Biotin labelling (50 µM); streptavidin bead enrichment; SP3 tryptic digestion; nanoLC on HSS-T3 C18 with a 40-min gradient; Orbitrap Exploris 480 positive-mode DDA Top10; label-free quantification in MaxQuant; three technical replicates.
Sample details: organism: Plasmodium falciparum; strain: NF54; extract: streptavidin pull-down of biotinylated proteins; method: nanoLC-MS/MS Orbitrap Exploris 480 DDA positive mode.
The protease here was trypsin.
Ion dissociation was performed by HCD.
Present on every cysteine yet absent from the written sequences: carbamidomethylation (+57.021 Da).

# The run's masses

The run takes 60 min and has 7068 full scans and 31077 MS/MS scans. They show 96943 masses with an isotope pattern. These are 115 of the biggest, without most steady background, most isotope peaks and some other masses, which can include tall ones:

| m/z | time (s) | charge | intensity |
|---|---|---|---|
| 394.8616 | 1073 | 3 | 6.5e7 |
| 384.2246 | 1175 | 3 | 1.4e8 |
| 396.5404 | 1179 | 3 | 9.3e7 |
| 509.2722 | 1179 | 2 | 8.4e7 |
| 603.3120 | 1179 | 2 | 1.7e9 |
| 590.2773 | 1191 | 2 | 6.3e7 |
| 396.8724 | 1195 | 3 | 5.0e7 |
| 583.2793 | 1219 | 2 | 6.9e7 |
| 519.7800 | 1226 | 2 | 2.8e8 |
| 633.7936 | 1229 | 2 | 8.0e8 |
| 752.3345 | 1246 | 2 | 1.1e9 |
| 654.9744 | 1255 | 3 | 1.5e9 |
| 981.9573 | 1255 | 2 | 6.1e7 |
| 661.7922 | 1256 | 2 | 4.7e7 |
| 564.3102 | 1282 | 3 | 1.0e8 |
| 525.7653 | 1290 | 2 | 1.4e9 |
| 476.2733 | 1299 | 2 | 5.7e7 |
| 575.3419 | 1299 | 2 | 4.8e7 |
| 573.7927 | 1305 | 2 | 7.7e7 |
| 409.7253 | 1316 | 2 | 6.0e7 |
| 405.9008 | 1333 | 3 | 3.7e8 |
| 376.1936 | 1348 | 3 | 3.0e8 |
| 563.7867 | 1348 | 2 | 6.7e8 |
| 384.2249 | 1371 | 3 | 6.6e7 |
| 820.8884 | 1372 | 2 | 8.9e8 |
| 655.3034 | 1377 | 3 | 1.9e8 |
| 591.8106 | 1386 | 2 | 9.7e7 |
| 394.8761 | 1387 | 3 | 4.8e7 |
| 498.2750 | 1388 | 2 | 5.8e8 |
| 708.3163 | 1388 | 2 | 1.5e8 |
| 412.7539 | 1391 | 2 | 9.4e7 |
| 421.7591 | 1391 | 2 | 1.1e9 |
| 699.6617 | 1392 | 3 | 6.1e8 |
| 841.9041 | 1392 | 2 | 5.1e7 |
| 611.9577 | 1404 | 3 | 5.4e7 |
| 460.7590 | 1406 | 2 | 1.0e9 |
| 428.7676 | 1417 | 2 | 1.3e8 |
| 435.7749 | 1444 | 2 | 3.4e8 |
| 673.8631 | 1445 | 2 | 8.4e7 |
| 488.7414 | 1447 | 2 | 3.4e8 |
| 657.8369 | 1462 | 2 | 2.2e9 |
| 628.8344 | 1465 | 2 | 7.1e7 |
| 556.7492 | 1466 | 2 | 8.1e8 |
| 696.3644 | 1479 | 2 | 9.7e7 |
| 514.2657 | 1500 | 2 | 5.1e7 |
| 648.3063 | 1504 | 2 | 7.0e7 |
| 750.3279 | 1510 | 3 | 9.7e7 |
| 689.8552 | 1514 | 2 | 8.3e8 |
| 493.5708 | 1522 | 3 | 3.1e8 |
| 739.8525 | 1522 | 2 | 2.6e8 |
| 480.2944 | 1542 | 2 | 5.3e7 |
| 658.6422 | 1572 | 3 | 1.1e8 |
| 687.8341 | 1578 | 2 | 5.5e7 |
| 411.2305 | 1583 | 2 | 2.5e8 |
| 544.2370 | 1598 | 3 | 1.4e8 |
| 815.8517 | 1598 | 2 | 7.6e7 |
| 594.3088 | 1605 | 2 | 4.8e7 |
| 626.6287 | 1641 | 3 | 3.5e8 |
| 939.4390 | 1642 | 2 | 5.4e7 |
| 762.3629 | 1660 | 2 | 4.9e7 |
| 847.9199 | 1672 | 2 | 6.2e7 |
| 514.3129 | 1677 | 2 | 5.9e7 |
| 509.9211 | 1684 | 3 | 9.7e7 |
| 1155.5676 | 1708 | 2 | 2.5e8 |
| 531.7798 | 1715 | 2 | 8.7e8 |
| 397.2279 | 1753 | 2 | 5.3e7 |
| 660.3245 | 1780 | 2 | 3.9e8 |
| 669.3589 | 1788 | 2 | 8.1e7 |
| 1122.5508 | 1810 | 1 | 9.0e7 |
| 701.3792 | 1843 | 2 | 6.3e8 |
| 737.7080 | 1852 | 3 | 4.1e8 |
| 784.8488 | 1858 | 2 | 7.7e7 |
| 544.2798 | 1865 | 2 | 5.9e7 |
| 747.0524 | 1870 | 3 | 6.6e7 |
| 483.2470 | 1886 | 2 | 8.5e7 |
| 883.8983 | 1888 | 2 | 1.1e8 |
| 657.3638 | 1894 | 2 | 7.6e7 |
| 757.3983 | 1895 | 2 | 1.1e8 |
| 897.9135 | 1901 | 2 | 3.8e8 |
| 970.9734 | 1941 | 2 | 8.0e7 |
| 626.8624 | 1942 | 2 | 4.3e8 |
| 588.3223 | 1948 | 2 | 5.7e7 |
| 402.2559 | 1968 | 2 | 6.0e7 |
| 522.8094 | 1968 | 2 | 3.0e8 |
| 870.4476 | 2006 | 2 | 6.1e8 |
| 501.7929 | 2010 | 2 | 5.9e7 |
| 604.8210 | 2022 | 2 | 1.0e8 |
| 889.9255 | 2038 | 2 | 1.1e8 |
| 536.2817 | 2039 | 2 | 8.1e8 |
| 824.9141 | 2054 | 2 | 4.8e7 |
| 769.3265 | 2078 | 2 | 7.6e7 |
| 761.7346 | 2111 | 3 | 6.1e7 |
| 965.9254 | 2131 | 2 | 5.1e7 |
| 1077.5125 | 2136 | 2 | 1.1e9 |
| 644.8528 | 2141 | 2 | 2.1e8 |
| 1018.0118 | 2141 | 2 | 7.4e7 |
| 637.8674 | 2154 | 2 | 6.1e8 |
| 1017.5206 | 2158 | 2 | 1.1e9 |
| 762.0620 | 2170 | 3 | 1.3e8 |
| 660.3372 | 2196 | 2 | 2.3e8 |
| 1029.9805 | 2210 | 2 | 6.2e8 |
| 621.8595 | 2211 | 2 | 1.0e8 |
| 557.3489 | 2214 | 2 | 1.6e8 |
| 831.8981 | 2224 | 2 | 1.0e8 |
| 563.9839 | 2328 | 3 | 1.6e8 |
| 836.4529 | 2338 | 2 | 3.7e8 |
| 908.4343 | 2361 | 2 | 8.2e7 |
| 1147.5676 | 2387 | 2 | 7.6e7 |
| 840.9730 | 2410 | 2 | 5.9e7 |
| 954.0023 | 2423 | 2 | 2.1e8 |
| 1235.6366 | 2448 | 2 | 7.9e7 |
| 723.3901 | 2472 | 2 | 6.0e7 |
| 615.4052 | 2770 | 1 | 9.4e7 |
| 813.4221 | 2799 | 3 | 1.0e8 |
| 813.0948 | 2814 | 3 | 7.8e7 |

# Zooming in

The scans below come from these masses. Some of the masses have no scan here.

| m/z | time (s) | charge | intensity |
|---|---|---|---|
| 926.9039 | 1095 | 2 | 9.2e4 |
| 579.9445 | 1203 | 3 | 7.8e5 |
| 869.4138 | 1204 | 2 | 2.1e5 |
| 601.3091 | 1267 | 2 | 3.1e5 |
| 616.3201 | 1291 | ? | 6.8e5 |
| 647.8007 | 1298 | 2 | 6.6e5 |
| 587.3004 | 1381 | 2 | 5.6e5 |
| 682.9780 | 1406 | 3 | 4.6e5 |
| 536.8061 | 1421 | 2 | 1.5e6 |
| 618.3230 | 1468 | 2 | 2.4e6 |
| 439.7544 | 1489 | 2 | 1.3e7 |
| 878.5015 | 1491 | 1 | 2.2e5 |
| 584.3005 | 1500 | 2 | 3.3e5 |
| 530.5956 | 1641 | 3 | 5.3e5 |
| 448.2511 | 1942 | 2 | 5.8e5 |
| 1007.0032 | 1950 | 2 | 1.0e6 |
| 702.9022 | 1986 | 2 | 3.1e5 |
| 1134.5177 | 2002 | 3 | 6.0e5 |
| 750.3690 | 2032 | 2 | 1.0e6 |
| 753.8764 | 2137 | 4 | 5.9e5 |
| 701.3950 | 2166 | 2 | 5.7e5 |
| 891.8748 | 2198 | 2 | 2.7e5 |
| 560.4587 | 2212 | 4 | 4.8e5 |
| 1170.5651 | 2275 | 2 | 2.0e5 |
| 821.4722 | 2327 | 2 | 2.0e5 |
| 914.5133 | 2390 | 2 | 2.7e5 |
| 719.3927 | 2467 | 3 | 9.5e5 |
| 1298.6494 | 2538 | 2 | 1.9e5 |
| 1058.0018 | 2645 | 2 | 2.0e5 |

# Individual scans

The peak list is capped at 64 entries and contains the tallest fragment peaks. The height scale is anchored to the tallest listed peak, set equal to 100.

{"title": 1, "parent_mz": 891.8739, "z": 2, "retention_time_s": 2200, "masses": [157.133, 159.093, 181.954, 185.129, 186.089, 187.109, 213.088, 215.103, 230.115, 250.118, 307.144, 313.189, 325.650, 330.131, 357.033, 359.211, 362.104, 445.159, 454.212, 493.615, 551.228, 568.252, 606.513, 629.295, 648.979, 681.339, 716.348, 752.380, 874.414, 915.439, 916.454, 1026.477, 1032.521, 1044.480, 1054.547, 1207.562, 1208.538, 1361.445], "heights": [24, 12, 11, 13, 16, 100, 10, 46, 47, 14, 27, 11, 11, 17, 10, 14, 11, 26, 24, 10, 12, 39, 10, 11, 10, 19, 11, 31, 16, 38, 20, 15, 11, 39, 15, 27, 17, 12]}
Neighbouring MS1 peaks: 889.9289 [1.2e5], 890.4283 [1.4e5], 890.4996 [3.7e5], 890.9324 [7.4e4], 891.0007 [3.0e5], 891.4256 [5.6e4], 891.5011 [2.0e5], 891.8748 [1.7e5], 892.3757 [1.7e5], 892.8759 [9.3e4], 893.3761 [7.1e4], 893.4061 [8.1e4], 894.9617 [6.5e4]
Assigned peaks: y2 at 307.144; y3 at 454.212; y4 at 568.252; y5 at 681.339; y6 at 752.380; y7 at 915.439; y8 at 1044.480; y9 at 1207.562; b2 at 215.103; b3 at 330.131; b4 at 445.159; y4-NH3 at 551.228; y8-H2O at 1026.477; a2 at 187.109; internal-AL-CO at 157.133; internal-AL at 185.129; internal-DDM at 362.104
Peptide call: DVDDMYEYALNFCK (very strong)

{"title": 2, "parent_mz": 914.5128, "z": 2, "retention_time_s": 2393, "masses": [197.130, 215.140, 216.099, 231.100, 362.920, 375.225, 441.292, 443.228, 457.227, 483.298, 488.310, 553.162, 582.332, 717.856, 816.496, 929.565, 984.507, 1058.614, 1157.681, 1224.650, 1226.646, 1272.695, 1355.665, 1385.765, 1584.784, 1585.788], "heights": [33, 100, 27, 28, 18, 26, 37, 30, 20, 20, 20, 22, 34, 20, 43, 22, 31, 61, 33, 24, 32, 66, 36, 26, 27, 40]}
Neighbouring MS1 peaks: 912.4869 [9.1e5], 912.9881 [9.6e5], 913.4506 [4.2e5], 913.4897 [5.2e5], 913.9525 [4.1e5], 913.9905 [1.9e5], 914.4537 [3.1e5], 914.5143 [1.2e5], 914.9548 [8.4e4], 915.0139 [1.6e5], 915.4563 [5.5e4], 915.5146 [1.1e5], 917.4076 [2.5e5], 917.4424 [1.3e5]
Assigned peaks: y3 at 375.225; y4 at 488.310; y7 at 816.496; y8 at 929.565; y9 at 1058.614; y10 at 1157.681; y11 at 1272.695; y12 at 1385.765; b4 at 443.228
Peptide call: LSQNLDVELTNLIVEK (very strong)

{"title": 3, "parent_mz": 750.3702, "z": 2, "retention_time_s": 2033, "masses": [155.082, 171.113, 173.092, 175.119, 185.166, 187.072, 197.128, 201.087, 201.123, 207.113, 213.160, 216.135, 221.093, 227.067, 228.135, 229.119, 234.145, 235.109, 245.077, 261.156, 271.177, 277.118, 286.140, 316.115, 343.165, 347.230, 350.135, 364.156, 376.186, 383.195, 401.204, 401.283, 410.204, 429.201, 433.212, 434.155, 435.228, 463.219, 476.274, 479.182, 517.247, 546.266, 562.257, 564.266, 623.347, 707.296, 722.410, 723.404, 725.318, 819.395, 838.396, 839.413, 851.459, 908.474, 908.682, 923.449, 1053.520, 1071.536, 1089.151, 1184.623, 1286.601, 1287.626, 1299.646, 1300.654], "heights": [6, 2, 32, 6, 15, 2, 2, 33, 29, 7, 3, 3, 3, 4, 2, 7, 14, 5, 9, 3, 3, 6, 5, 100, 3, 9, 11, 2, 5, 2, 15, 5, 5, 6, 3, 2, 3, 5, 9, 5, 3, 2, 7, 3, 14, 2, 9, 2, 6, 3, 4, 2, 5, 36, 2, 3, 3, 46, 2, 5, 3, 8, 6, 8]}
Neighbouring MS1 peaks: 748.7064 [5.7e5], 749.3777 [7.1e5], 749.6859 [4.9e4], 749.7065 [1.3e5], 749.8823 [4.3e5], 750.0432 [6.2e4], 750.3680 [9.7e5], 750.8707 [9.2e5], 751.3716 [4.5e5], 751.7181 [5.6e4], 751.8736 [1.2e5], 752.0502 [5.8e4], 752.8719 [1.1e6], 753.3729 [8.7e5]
Assigned peaks: y2 at 234.145; y3 at 347.230; y4 at 476.274; y5 at 623.347; y6 at 722.410; y7 at 851.459; y8 at 908.474; y9 at 1071.536; y10 at 1184.623; y11 at 1299.646; b2 at 201.087; b3 at 316.115; b4 at 429.201; y2-H2O at 216.135; y9-H2O at 1053.520; a2 at 173.092; a4 at 401.204; internal-GE at 187.072; internal-IS at 201.123; internal-YG at 221.093; internal-ED-H2O at 227.067; internal-DI at 229.119; internal-ED at 245.077; internal-FE at 277.118; internal-GEV at 286.140; internal-YGE at 350.135; internal-EVF at 376.186; internal-GEVF at 433.212; internal-IYGE at 463.219; y11 isotope at 1300.654
Peptide call: AEDIYGEVFEISK (very strong)

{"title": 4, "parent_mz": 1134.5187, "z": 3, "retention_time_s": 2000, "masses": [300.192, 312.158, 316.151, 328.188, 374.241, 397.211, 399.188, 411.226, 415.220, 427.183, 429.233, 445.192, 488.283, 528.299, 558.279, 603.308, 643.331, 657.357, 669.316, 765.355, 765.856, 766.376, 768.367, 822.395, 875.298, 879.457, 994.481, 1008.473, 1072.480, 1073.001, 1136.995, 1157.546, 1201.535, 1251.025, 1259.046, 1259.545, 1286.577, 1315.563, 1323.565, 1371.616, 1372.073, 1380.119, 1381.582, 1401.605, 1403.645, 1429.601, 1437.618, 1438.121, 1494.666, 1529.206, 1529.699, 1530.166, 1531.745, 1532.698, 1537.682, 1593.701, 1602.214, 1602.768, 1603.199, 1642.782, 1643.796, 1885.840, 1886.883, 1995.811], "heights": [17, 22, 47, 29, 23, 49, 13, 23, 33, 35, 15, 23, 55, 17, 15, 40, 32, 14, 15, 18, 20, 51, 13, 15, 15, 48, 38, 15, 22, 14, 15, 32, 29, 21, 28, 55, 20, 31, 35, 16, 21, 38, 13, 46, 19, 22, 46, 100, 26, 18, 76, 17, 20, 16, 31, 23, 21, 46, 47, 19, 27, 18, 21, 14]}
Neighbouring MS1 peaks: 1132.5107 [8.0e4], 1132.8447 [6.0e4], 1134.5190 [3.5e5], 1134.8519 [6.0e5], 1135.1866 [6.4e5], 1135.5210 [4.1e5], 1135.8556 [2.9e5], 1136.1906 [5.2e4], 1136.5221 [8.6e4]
Assigned peaks: y3 at 374.241; y4 at 488.283; y5 at 603.308; y6 at 766.376; y7 at 879.457; y8 at 994.481; y9 at 1157.546; y10 at 1286.577; y11 at 1401.605; y12 at 1529.699; y12++ at 765.355; y13 at 1642.782; y17++ at 1072.480; y18++ at 1136.995; y19++ at 1201.535; y20++ at 1259.046; y21++ at 1323.565; y22++ at 1380.119; y23++ at 1437.618; y25++ at 1537.682; y26++ at 1602.214; b3 at 328.188; b4 at 415.220; b5 at 528.299; b6 at 643.331; y22-NH3++ at 1371.616; y26-NH3++ at 1593.701; b4-H2O at 397.211; a3 at 300.192; internal-VES at 316.151; internal-VESL at 429.233; internal-ESLD at 445.192; y12++ isotope at 765.856; y20++ isotope at 1259.545; y23++ isotope at 1438.121; y13 isotope at 1643.796
Peptide call: VVESLDLEDEEEENEIKDEYDLYDNNLK (very strong)

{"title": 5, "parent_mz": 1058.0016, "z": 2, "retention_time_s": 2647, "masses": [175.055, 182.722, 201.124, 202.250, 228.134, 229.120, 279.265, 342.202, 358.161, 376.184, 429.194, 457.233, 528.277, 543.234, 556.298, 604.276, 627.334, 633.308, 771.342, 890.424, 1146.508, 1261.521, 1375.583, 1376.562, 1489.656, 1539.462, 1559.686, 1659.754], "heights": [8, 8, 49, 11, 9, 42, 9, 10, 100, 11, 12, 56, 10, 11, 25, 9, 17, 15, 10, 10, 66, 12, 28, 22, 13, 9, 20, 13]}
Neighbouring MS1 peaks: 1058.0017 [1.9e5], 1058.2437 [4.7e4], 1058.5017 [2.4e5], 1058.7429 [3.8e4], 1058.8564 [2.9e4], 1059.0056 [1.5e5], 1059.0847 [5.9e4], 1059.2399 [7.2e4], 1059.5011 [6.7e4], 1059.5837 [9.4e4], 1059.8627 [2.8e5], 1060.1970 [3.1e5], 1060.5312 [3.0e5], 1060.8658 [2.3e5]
Assigned peaks: y3 at 429.194; y4 at 543.234; y6 at 771.342; y9 at 1146.508; y10 at 1261.521; y11 at 1375.583; y13 at 1559.686; b2 at 229.120; b3 at 358.161; b4 at 457.233; b5 at 556.298; b6 at 627.334; a2 at 201.124; internal-IN at 228.134; internal-IEV at 342.202; internal-PFMDL at 604.276
Peptide call: DIEVVAINDPFMDLNHLC (very strong)

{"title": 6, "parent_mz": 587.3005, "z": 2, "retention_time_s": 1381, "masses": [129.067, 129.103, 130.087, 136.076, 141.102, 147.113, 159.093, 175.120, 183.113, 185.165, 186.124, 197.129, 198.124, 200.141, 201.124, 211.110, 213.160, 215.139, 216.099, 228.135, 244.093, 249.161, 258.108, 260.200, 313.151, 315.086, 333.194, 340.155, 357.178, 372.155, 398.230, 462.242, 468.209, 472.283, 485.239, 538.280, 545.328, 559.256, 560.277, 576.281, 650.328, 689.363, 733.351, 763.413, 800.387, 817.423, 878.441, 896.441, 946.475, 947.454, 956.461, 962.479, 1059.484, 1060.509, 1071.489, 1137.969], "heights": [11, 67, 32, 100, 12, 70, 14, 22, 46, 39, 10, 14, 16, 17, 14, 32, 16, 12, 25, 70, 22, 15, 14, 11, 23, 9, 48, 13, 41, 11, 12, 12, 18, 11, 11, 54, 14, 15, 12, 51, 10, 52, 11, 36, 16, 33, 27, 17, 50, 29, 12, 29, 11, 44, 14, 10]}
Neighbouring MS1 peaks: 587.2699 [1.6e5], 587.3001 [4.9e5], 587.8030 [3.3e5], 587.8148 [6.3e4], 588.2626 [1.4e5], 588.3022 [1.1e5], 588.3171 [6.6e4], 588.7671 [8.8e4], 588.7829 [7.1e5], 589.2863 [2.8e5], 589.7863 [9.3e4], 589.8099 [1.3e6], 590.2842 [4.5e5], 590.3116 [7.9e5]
Assigned peaks: y1 at 147.113; y2 at 333.194; y4 at 576.281; y5 at 689.363; y6 at 817.423; y7 at 946.475; y8 at 1060.509; b2 at 228.135; b3 at 357.178; b4 at 485.239; y1-H2O at 129.103; y1-NH3 at 130.087; y4-NH3 at 559.256; b2-NH3 at 211.110; b3-NH3 at 340.155; b4-NH3 at 468.209; a2 at 200.141; internal-NE-CO at 216.099; internal-NE at 244.093; internal-EQ at 258.108; internal-NEQ at 372.155; immonium W at 159.093
Peptide call: LNEQINEWK (very strong)

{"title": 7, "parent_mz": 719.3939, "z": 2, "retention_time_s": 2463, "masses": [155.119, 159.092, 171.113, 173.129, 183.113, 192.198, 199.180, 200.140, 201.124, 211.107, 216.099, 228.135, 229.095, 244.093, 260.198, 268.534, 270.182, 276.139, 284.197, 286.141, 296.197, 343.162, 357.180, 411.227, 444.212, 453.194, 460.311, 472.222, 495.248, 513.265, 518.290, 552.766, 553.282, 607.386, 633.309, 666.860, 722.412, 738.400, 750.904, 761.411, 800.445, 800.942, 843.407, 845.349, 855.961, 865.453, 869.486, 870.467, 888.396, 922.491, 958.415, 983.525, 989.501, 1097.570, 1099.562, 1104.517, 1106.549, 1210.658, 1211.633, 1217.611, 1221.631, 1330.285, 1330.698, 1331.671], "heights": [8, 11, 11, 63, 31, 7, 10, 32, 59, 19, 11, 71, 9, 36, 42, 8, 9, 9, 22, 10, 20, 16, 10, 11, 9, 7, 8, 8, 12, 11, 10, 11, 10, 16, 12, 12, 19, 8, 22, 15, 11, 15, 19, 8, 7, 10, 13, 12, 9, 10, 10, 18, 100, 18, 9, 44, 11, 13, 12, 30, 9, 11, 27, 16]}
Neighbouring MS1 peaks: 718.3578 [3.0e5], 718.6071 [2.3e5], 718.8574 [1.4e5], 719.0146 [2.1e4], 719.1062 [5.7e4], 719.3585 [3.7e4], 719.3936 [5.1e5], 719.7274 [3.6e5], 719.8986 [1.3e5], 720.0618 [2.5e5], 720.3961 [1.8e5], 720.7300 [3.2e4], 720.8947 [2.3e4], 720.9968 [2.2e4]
Assigned peaks: y2 at 260.198; y4 at 460.311; y5 at 607.386; y6 at 722.412; y7 at 869.486; y8 at 983.525; y9 at 1097.570; y10 at 1210.658; b2 at 228.135; b2-NH3 at 211.107; a2 at 200.140
Peptide call: INLNNFDFSLLK (very strong)
Another precursor seems to contribute: LSINEVGLLIDPMKDEELK, 3+, precursor 719.39. Ions: b2 at 201.124; y5 at 633.309; y6 at 761.411; y8 at 989.501; y10 at 1217.611; y11 at 1330.698

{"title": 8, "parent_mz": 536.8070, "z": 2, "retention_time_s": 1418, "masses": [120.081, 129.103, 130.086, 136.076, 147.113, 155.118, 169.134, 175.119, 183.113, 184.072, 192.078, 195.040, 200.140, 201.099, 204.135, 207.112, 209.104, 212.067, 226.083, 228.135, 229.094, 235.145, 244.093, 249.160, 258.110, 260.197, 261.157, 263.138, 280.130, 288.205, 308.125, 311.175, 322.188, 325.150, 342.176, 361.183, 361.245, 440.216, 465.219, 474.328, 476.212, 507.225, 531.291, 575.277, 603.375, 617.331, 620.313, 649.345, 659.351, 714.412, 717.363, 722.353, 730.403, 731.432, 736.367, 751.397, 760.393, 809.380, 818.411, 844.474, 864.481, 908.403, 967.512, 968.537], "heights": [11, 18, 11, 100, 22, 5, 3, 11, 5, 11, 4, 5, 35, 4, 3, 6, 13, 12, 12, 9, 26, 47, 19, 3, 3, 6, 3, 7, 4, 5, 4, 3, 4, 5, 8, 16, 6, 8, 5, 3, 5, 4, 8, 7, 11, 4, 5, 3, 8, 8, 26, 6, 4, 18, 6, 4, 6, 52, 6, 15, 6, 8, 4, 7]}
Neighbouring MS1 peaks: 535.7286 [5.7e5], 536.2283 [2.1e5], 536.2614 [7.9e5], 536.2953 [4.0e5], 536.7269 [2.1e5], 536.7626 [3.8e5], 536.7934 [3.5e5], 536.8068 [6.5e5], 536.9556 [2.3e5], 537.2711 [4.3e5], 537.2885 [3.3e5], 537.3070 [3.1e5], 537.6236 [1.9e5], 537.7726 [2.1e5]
Assigned peaks: y1 at 147.113; y2 at 260.197; y3 at 361.245; y4 at 474.328; y5 at 603.375; y6 at 731.432; b2 at 229.094; b3 at 342.176; y1-H2O at 129.103; y1-NH3 at 130.086; y6-NH3 at 714.412; b2-NH3 at 212.067; b3-NH3 at 325.150; a2 at 201.099
Peptide call: NNIQEITIK (very strong)
Another precursor seems to contribute: NNVHIASLTQNEIR, 3+, precursor 536.96. Ions: y1 at 175.119; y2 at 288.205; b4 at 465.219; y4 at 531.291; b6 at 649.345; y5 at 659.351; y6 at 760.393

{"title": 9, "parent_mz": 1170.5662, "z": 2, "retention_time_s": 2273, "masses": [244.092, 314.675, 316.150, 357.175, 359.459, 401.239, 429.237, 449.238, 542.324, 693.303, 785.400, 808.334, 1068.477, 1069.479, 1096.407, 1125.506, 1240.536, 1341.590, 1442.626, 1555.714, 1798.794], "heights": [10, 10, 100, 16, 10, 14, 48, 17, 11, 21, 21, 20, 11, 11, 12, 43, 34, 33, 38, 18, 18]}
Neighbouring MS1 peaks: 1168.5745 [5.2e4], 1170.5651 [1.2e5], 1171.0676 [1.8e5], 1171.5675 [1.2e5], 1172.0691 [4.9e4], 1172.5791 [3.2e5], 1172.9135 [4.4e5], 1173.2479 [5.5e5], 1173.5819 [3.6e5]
Assigned peaks: y4 at 449.238; y6 at 693.303; y7 at 808.334; y9 at 1068.477; y10 at 1125.506; y11 at 1240.536; y12 at 1341.590; y13 at 1442.626; y14 at 1555.714; y16 at 1798.794; b3 at 316.150; b4 at 429.237; b5 at 542.324; b7 at 785.400; a4 at 401.239; internal-NE at 244.092; internal-INE at 357.175; y9 isotope at 1069.479
Peptide call: SDLIINELTTN(+0.98)GFIDEDTSNK (very strong)

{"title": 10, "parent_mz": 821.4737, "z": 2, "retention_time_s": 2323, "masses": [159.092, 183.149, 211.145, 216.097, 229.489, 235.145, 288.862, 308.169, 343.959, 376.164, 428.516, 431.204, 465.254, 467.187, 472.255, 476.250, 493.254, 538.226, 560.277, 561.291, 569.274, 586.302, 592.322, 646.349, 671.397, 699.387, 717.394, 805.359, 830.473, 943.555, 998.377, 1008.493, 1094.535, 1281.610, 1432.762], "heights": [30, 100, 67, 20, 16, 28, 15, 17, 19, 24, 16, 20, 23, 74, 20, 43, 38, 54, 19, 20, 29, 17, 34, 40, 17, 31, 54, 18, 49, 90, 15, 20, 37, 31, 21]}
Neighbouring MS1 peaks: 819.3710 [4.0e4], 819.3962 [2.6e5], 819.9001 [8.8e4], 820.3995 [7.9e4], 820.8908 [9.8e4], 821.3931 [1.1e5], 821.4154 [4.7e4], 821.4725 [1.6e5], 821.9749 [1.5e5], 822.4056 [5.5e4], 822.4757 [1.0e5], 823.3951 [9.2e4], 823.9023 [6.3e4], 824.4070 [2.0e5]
Assigned peaks: y4 at 476.250; y6 at 646.349; y7 at 717.394; y8 at 830.473; y9 at 943.555; b2 at 211.145; b4 at 472.255; b5 at 586.302; b6 at 699.387; b5-NH3 at 569.274; a2 at 183.149; internal-SQ at 216.097; internal-FNN at 376.164
Peptide call: PLFNNIIIAGINSQK (very strong)

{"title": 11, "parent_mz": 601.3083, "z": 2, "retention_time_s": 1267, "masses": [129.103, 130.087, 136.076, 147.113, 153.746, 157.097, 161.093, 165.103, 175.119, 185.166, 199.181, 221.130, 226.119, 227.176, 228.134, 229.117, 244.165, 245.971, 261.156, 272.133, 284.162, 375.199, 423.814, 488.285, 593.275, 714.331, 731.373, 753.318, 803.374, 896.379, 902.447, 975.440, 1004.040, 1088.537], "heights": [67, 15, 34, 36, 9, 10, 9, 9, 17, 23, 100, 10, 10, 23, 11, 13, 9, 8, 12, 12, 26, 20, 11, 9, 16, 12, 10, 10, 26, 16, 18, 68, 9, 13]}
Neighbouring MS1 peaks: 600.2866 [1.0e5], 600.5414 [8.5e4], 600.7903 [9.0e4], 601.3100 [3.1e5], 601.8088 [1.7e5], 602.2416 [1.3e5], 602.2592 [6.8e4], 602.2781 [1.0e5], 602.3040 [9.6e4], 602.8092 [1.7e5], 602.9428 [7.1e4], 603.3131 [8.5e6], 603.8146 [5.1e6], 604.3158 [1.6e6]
Assigned peaks: y1 at 147.113; y2 at 261.156; y3 at 375.199; y4 at 488.285; y6 at 731.373; y8 at 975.440; b2 at 227.176; b6 at 714.331; y1-H2O at 129.103; y1-NH3 at 130.087; a2 at 199.181; internal-LN at 228.134; internal-LD at 229.117
Peptide call: LLDENELNNK (very strong)

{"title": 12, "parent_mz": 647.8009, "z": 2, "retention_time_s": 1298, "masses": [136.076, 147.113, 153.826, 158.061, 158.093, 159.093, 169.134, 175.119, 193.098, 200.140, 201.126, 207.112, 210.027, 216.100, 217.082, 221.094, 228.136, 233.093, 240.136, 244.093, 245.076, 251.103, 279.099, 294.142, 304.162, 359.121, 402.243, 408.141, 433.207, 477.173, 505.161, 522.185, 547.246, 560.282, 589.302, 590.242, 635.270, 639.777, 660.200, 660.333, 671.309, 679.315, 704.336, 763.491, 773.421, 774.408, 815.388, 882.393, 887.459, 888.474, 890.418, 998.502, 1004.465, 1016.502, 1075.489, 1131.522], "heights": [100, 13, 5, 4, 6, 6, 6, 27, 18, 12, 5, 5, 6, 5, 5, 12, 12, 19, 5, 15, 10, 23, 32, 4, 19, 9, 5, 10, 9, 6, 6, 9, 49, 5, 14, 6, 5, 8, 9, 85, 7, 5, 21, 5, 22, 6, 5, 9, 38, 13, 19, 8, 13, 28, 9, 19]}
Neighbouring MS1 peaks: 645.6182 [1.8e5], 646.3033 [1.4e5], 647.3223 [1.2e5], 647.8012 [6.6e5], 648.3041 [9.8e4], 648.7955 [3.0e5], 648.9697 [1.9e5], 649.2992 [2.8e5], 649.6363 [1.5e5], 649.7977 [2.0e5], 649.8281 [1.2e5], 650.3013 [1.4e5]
Assigned peaks: y1 at 175.119; y2 at 304.162; y3 at 433.207; y4 at 547.246; y5 at 660.333; y6 at 773.421; y7 at 887.459; y8 at 1016.502; y9 at 1131.522; b2 at 279.099; b3 at 408.141; b4 at 522.185; b5 at 635.270; y1-NH3 at 158.093; y8-H2O at 998.502; b4-NH3 at 505.161; a2 at 251.103; internal-NI-CO at 200.140; internal-EN-CO at 216.100; internal-DE-CO at 217.082; internal-NI at 228.136; internal-EN at 244.093; internal-DE at 245.076; internal-DEN at 359.121; immonium Y at 136.076
Peptide call: YDENIINEER (very strong)

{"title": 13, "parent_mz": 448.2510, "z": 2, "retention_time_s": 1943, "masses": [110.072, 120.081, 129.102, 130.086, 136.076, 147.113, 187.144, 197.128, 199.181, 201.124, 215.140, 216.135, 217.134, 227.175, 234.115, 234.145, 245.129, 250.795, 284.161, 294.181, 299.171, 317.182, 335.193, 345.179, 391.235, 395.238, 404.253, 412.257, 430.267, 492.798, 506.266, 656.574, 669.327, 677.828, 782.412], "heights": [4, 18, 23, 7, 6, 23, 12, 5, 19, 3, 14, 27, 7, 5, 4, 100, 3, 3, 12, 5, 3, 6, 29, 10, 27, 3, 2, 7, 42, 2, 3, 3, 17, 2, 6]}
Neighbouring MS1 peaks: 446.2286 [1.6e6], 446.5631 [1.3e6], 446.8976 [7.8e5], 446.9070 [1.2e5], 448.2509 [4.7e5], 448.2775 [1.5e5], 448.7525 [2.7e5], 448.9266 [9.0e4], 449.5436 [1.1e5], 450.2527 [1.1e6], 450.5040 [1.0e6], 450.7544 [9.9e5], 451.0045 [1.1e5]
Assigned peaks: y1 at 147.113; y2 at 294.181; y3 at 391.235; y4 at 506.266; y5 at 669.327; y6 at 782.412; b2 at 227.175; y1-H2O at 129.102; y1-NH3 at 130.086; a2 at 199.181; immonium F at 120.081; immonium Y at 136.076
Peptide call: LLYDPFK (very strong)

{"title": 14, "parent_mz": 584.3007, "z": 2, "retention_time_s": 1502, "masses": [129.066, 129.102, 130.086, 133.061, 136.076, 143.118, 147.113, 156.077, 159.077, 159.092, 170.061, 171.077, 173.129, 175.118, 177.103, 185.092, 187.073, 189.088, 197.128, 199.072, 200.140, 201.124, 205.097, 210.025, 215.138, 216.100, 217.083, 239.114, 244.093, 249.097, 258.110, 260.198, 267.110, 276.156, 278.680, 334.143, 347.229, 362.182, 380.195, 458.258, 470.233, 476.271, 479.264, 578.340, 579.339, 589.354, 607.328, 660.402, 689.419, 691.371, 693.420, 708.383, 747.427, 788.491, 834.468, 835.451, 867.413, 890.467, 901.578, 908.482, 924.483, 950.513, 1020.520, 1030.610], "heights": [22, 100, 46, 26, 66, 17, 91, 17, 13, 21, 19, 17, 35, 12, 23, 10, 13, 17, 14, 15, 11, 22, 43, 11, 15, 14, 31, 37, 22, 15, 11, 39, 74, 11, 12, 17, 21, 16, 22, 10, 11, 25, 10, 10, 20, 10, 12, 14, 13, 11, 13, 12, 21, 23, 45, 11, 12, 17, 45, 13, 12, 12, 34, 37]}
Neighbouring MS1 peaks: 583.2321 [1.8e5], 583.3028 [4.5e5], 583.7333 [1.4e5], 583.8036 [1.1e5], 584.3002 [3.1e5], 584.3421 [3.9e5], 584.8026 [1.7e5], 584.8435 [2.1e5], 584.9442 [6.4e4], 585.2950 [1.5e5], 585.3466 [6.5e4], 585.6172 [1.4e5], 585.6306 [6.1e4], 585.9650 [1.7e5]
Assigned peaks: y1 at 147.113; y2 at 260.198; y4 at 476.271; y5 at 589.354; y6 at 660.402; y7 at 747.427; y8 at 834.468; y10 at 1020.520; b2 at 205.097; b3 at 334.143; y1-H2O at 129.102; y1-NH3 at 130.086; y4-H2O at 458.258; a2 at 177.103
Peptide call: FGESSAITDIK (very strong)

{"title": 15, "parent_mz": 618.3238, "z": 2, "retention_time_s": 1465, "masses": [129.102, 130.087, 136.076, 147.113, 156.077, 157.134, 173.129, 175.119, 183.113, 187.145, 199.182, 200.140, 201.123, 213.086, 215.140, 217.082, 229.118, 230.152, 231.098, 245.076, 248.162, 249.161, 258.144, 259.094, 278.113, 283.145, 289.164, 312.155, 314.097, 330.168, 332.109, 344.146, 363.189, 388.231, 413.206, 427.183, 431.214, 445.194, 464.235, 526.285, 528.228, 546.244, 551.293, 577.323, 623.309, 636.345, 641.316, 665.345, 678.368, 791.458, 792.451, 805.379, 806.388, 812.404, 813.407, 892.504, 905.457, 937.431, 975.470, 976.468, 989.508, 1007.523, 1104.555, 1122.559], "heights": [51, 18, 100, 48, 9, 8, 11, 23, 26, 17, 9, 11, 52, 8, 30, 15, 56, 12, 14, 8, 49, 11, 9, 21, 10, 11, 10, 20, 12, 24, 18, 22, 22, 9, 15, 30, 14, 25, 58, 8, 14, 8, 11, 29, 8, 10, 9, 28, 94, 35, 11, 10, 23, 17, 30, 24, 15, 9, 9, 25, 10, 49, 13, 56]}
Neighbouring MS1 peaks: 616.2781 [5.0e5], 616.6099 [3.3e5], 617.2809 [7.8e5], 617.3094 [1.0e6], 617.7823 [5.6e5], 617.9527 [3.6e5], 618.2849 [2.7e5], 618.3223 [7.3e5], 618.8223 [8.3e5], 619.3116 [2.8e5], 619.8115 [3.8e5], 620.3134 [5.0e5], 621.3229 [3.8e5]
Assigned peaks: y1 at 147.113; y2 at 248.162; y3 at 363.189; y4 at 464.235; y5 at 577.323; y5++ at 289.164; y6 at 678.368; y7 at 791.458; y8 at 892.504; y9 at 1007.523; y10 at 1122.559; b2 at 229.118; b3 at 344.146; b4 at 445.194; y1-H2O at 129.102; y1-NH3 at 130.087; y2-H2O at 230.152; y9-H2O at 989.508; y10-H2O at 1104.555; b4-H2O at 427.183; b6-H2O at 641.316; a2 at 201.123; internal-TI-CO at 187.145; internal-TI at 215.140; internal-DT at 217.082; internal-DTI-H2O at 312.155; internal-DDT-H2O at 314.097; internal-DTI at 330.168; internal-DDT at 332.109; internal-DTIT at 431.214
Peptide call: IDDTITITDTK (very strong)
Another precursor seems to contribute: EEYFNYVNR, 2+, precursor 617.28. Ions: y1 at 175.119; b2 at 259.094; y3 at 388.231; y4 at 551.293; y6 at 812.404; y7 at 975.470

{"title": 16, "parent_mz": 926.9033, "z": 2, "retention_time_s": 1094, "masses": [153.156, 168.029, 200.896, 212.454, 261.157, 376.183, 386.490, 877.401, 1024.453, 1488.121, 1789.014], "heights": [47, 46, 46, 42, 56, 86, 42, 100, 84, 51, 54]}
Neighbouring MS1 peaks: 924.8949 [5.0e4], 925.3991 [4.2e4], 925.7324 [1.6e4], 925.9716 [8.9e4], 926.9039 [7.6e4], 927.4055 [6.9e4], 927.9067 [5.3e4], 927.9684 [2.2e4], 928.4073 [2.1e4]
Assigned peaks: y2 at 261.157; y3 at 376.183; y8 at 877.401; y9 at 1024.453
Peptide call: LNDENNEFSSNNVDNK (strong)

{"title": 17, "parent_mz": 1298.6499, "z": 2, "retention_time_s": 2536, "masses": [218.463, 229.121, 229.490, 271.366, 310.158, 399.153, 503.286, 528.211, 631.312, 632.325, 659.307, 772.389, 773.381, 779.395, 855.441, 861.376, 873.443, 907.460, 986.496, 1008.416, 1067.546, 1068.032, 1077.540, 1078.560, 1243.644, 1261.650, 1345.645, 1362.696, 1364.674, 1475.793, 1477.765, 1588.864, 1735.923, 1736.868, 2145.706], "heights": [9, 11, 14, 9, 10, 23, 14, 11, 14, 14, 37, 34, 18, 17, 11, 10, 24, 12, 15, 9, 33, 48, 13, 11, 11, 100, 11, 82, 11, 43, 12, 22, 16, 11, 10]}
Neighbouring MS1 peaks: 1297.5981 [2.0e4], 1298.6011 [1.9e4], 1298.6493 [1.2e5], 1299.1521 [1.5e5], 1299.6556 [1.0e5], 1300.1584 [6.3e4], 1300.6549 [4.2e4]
Assigned peaks: y4 at 503.286; y5 at 632.325; y6 at 779.395; y7 at 907.460; y9 at 1077.540; y11 at 1261.650; y12 at 1362.696; y13 at 1475.793; y14 at 1588.864; y15 at 1735.923; y19++ at 1067.546; b2 at 229.121; b8 at 861.376; b9 at 1008.416; y11-H2O at 1243.644; y12-NH3 at 1345.645; internal-PN(+0.98)GE at 399.153; internal-PN(+0.98)GEFL at 659.307
Peptide call: IDFSPN(+0.98)GEFLITPSGIQFEQVEK (strong)

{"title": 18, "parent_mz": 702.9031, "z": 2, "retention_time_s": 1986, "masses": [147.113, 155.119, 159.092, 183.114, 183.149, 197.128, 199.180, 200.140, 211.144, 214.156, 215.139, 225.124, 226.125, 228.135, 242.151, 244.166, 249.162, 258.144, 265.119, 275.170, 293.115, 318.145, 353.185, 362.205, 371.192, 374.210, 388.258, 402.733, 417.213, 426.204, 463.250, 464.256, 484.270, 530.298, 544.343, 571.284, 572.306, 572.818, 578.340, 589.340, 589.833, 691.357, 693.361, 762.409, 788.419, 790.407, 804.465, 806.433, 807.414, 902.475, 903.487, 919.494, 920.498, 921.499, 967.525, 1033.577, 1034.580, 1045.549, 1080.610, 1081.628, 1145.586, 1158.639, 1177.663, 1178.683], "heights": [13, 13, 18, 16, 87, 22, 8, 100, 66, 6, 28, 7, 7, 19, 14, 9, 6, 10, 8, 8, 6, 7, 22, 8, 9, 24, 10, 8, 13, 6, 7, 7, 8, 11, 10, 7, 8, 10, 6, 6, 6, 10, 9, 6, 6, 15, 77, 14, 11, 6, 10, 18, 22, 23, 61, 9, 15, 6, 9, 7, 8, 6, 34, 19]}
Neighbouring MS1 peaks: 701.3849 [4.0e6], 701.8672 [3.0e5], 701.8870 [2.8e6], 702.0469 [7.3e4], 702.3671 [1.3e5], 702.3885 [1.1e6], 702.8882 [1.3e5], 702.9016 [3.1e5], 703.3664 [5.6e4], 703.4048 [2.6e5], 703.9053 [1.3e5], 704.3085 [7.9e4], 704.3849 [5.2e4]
Assigned peaks: y1 at 147.113; y2 at 275.170; y3 at 388.258; y5 at 544.343; y7 at 804.465; y7++ at 402.733; y8 at 967.525; y8++ at 484.270; y9 at 1080.610; y10 at 1177.663; y10++ at 589.340; b2 at 228.135; y2-NH3 at 258.144; a2 at 200.140; internal-PYG at 318.145; internal-PIY at 374.210; internal-PYGV at 417.213; internal-PYGVI at 530.298
Peptide call: NIPIYPYGVIQK (very strong)

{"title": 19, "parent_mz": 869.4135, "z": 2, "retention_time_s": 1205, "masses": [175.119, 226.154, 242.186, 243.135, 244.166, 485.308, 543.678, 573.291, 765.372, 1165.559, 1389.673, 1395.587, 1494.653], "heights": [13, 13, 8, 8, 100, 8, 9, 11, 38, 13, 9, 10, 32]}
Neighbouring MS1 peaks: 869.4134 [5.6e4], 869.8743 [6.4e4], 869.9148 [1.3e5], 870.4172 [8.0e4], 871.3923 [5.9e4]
Assigned peaks: y2 at 244.166; y10 at 1165.559; y12 at 1395.587; b2 at 242.186; b5 at 573.291; b13 at 1494.653; y2-H2O at 226.154
Peptide call: KITDDGQIDETYDPK (strong)

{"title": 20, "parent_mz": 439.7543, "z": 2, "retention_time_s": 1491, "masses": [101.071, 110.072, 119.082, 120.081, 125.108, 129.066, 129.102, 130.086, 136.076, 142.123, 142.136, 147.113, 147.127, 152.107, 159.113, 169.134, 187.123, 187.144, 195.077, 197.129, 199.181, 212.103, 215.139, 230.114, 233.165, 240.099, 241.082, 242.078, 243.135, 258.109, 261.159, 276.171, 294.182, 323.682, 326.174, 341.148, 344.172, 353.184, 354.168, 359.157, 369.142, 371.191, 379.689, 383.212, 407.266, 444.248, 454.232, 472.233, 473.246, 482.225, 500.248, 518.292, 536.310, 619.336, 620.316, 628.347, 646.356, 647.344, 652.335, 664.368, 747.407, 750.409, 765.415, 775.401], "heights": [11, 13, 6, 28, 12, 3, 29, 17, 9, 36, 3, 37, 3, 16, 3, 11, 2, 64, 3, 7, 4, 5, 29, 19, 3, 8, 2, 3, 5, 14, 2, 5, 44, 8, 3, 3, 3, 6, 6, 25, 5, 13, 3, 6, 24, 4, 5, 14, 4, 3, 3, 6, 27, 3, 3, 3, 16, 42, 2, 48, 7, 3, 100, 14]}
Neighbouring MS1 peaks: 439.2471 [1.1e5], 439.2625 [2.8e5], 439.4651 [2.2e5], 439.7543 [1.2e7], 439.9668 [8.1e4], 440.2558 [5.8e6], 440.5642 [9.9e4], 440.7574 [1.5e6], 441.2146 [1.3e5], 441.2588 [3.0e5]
Assigned peaks: y1 at 147.113; y2 at 294.182; y3 at 407.266; y4 at 536.310; y5 at 664.368; y6 at 765.415; y6++ at 383.212; b2 at 215.139; y1-H2O at 129.102; y1-NH3 at 130.086; y2-H2O at 276.171; y5-H2O at 646.356; y5-NH3 at 647.344; y5-H2O++ at 323.682; y6-H2O at 747.407; b2-H2O at 197.129; b3-NH3 at 326.174; b4-H2O at 454.232; a2 at 187.144; internal-TQ-H2O at 212.103; internal-TQ at 230.114; internal-LF-CO at 233.165; internal-QE-H2O at 240.099; internal-EL at 243.135; internal-QE at 258.109; internal-LF at 261.159; internal-TQE-H2O at 341.148; internal-QEL-H2O at 353.184; internal-TQE at 359.157; internal-QEL at 371.191; immonium Q at 101.071; immonium F at 120.081
Peptide call: LTQELFK (very strong)

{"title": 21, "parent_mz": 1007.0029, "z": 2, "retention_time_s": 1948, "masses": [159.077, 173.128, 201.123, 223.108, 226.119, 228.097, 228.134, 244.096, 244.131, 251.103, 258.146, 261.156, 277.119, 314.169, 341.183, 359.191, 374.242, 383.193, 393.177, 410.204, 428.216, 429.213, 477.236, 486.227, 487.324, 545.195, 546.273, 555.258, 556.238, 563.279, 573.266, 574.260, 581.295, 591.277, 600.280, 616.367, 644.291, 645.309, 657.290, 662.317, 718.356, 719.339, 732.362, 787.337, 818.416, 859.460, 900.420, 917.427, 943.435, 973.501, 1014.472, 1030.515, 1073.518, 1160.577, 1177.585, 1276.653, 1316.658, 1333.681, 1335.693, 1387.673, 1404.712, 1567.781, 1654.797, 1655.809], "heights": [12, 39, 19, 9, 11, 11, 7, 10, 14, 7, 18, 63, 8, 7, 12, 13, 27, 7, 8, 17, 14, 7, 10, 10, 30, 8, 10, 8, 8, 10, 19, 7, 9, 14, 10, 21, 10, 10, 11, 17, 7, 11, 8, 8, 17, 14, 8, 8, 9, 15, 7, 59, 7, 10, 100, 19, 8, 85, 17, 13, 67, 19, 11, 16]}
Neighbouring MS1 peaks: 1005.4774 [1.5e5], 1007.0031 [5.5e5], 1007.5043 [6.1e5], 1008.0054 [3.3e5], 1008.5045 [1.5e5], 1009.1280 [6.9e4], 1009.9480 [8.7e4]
Assigned peaks: y2 at 261.156; y3 at 374.242; y4 at 487.324; y5 at 616.367; y7 at 859.460; y8 at 973.501; y9 at 1030.515; y10 at 1177.585; y11 at 1276.653; y12 at 1333.681; y13 at 1404.712; y14 at 1567.781; y15 at 1654.797; b2 at 201.123; b3 at 258.146; b4 at 359.191; y2-NH3 at 244.131; y10-NH3 at 1160.577; y12-NH3 at 1316.658; y13-NH3 at 1387.673; b4-H2O at 341.183; b5-H2O at 428.216; b6-H2O at 591.277; b7-H2O at 662.317; b8-H2O at 719.339; b9-H2O at 818.416; a2 at 173.128; internal-GT at 159.077; internal-SY-CO at 223.108; internal-IN at 228.134; internal-SY at 251.103; y15 isotope at 1655.809
Peptide call: SLGTSYAGVFGNNEELINK (very strong)

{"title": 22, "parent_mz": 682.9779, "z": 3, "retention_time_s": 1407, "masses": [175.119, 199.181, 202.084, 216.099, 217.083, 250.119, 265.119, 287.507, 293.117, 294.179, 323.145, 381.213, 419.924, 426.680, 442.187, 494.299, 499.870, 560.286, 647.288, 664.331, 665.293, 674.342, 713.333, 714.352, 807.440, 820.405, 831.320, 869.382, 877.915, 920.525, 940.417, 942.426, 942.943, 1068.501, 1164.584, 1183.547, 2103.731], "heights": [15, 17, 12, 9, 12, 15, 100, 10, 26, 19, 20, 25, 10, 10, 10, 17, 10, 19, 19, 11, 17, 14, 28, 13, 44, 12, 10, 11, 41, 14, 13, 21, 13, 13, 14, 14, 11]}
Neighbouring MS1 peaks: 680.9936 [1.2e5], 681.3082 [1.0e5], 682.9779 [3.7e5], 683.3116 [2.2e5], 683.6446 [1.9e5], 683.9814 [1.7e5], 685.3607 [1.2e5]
Assigned peaks: y2 at 294.179; y3 at 381.213; y4 at 494.299; y8 at 940.417; y9 at 1068.501; y10 at 1183.547; y12++ at 713.333; y14++ at 820.405; y15++ at 877.915; y16++ at 942.426; b2 at 293.117; y15-NH3++ at 869.382; a2 at 265.119; internal-DT at 217.083
Peptide call: YEDTINQDKDTDDISFK (very strong)

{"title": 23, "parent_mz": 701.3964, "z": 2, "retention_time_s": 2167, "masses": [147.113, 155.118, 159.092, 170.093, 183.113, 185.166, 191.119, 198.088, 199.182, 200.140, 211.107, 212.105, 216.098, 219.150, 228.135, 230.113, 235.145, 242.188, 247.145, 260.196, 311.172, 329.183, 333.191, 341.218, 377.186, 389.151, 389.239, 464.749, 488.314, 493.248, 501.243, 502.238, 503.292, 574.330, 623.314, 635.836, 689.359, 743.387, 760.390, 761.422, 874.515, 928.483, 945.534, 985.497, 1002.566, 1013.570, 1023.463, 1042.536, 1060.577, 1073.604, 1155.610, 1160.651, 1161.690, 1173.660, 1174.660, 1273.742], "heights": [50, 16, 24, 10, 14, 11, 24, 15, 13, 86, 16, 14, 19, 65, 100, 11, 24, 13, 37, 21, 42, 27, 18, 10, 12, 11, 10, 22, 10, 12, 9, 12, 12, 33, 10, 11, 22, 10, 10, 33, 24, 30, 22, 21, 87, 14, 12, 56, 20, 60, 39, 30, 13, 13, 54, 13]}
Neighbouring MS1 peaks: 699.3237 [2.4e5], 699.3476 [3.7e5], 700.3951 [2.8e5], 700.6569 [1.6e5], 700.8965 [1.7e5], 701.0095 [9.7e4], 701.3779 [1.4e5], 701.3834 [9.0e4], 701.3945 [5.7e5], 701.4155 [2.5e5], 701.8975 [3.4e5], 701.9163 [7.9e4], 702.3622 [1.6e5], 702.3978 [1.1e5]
Assigned peaks: y1 at 147.113; y2 at 260.196; y4 at 488.314; y6 at 761.422; y7 at 874.515; y8 at 945.534; y9 at 1002.566; y10 at 1073.604; y11 at 1174.660; b2 at 228.135; b3 at 329.183; y2-H2O at 242.188; y12-H2O++ at 635.836; b2-NH3 at 211.107; b3-H2O at 311.172; a2 at 200.140; internal-NT-H2O at 198.088; internal-TAG-H2O at 212.105; internal-NT at 216.098; internal-TAG at 230.113; internal-CLD at 389.151
Peptide call: INTAGAICLDILK (very strong)

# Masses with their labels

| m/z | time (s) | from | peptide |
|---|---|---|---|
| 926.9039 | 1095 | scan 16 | LNDENNEFSSNNVDNK |
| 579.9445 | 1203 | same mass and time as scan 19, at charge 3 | KITDDGQIDETYDPK |
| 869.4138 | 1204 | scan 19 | KITDDGQIDETYDPK |
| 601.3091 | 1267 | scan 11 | LLDENELNNK |
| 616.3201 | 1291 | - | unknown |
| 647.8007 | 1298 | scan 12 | YDENIINEER |
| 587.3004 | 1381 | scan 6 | LNEQINEWK |
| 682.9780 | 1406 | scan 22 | YEDTINQDKDTDDISFK |
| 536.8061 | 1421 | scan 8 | NNIQEITIK |
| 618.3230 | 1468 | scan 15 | IDDTITITDTK |
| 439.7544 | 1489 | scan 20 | LTQELFK |
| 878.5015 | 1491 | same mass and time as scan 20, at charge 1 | LTQELFK |
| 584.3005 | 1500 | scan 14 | FGESSAITDIK |
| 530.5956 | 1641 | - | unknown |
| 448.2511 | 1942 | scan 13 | LLYDPFK |
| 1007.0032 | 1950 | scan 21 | SLGTSYAGVFGNNEELINK |
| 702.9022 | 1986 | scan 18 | NIPIYPYGVIQK |
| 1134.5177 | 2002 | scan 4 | VVESLDLEDEEEENEIKDEYDLYDNNLK |
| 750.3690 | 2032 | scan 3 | AEDIYGEVFEISK |
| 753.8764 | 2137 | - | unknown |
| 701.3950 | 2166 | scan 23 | INTAGAICLDILK |
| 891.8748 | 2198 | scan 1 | DVDDMYEYALNFCK |
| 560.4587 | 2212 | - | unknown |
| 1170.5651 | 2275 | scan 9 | SDLIINELTTN(+0.98)GFIDEDTSNK |
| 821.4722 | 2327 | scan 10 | PLFNNIIIAGINSQK |
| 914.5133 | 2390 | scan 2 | LSQNLDVELTNLIVEK |
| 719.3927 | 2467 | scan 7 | INLNNFDFSLLK |
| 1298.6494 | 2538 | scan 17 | IDFSPN(+0.98)GEFLITPSGIQFEQVEK |
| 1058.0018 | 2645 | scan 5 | DIEVVAINDPFMDLNHLC |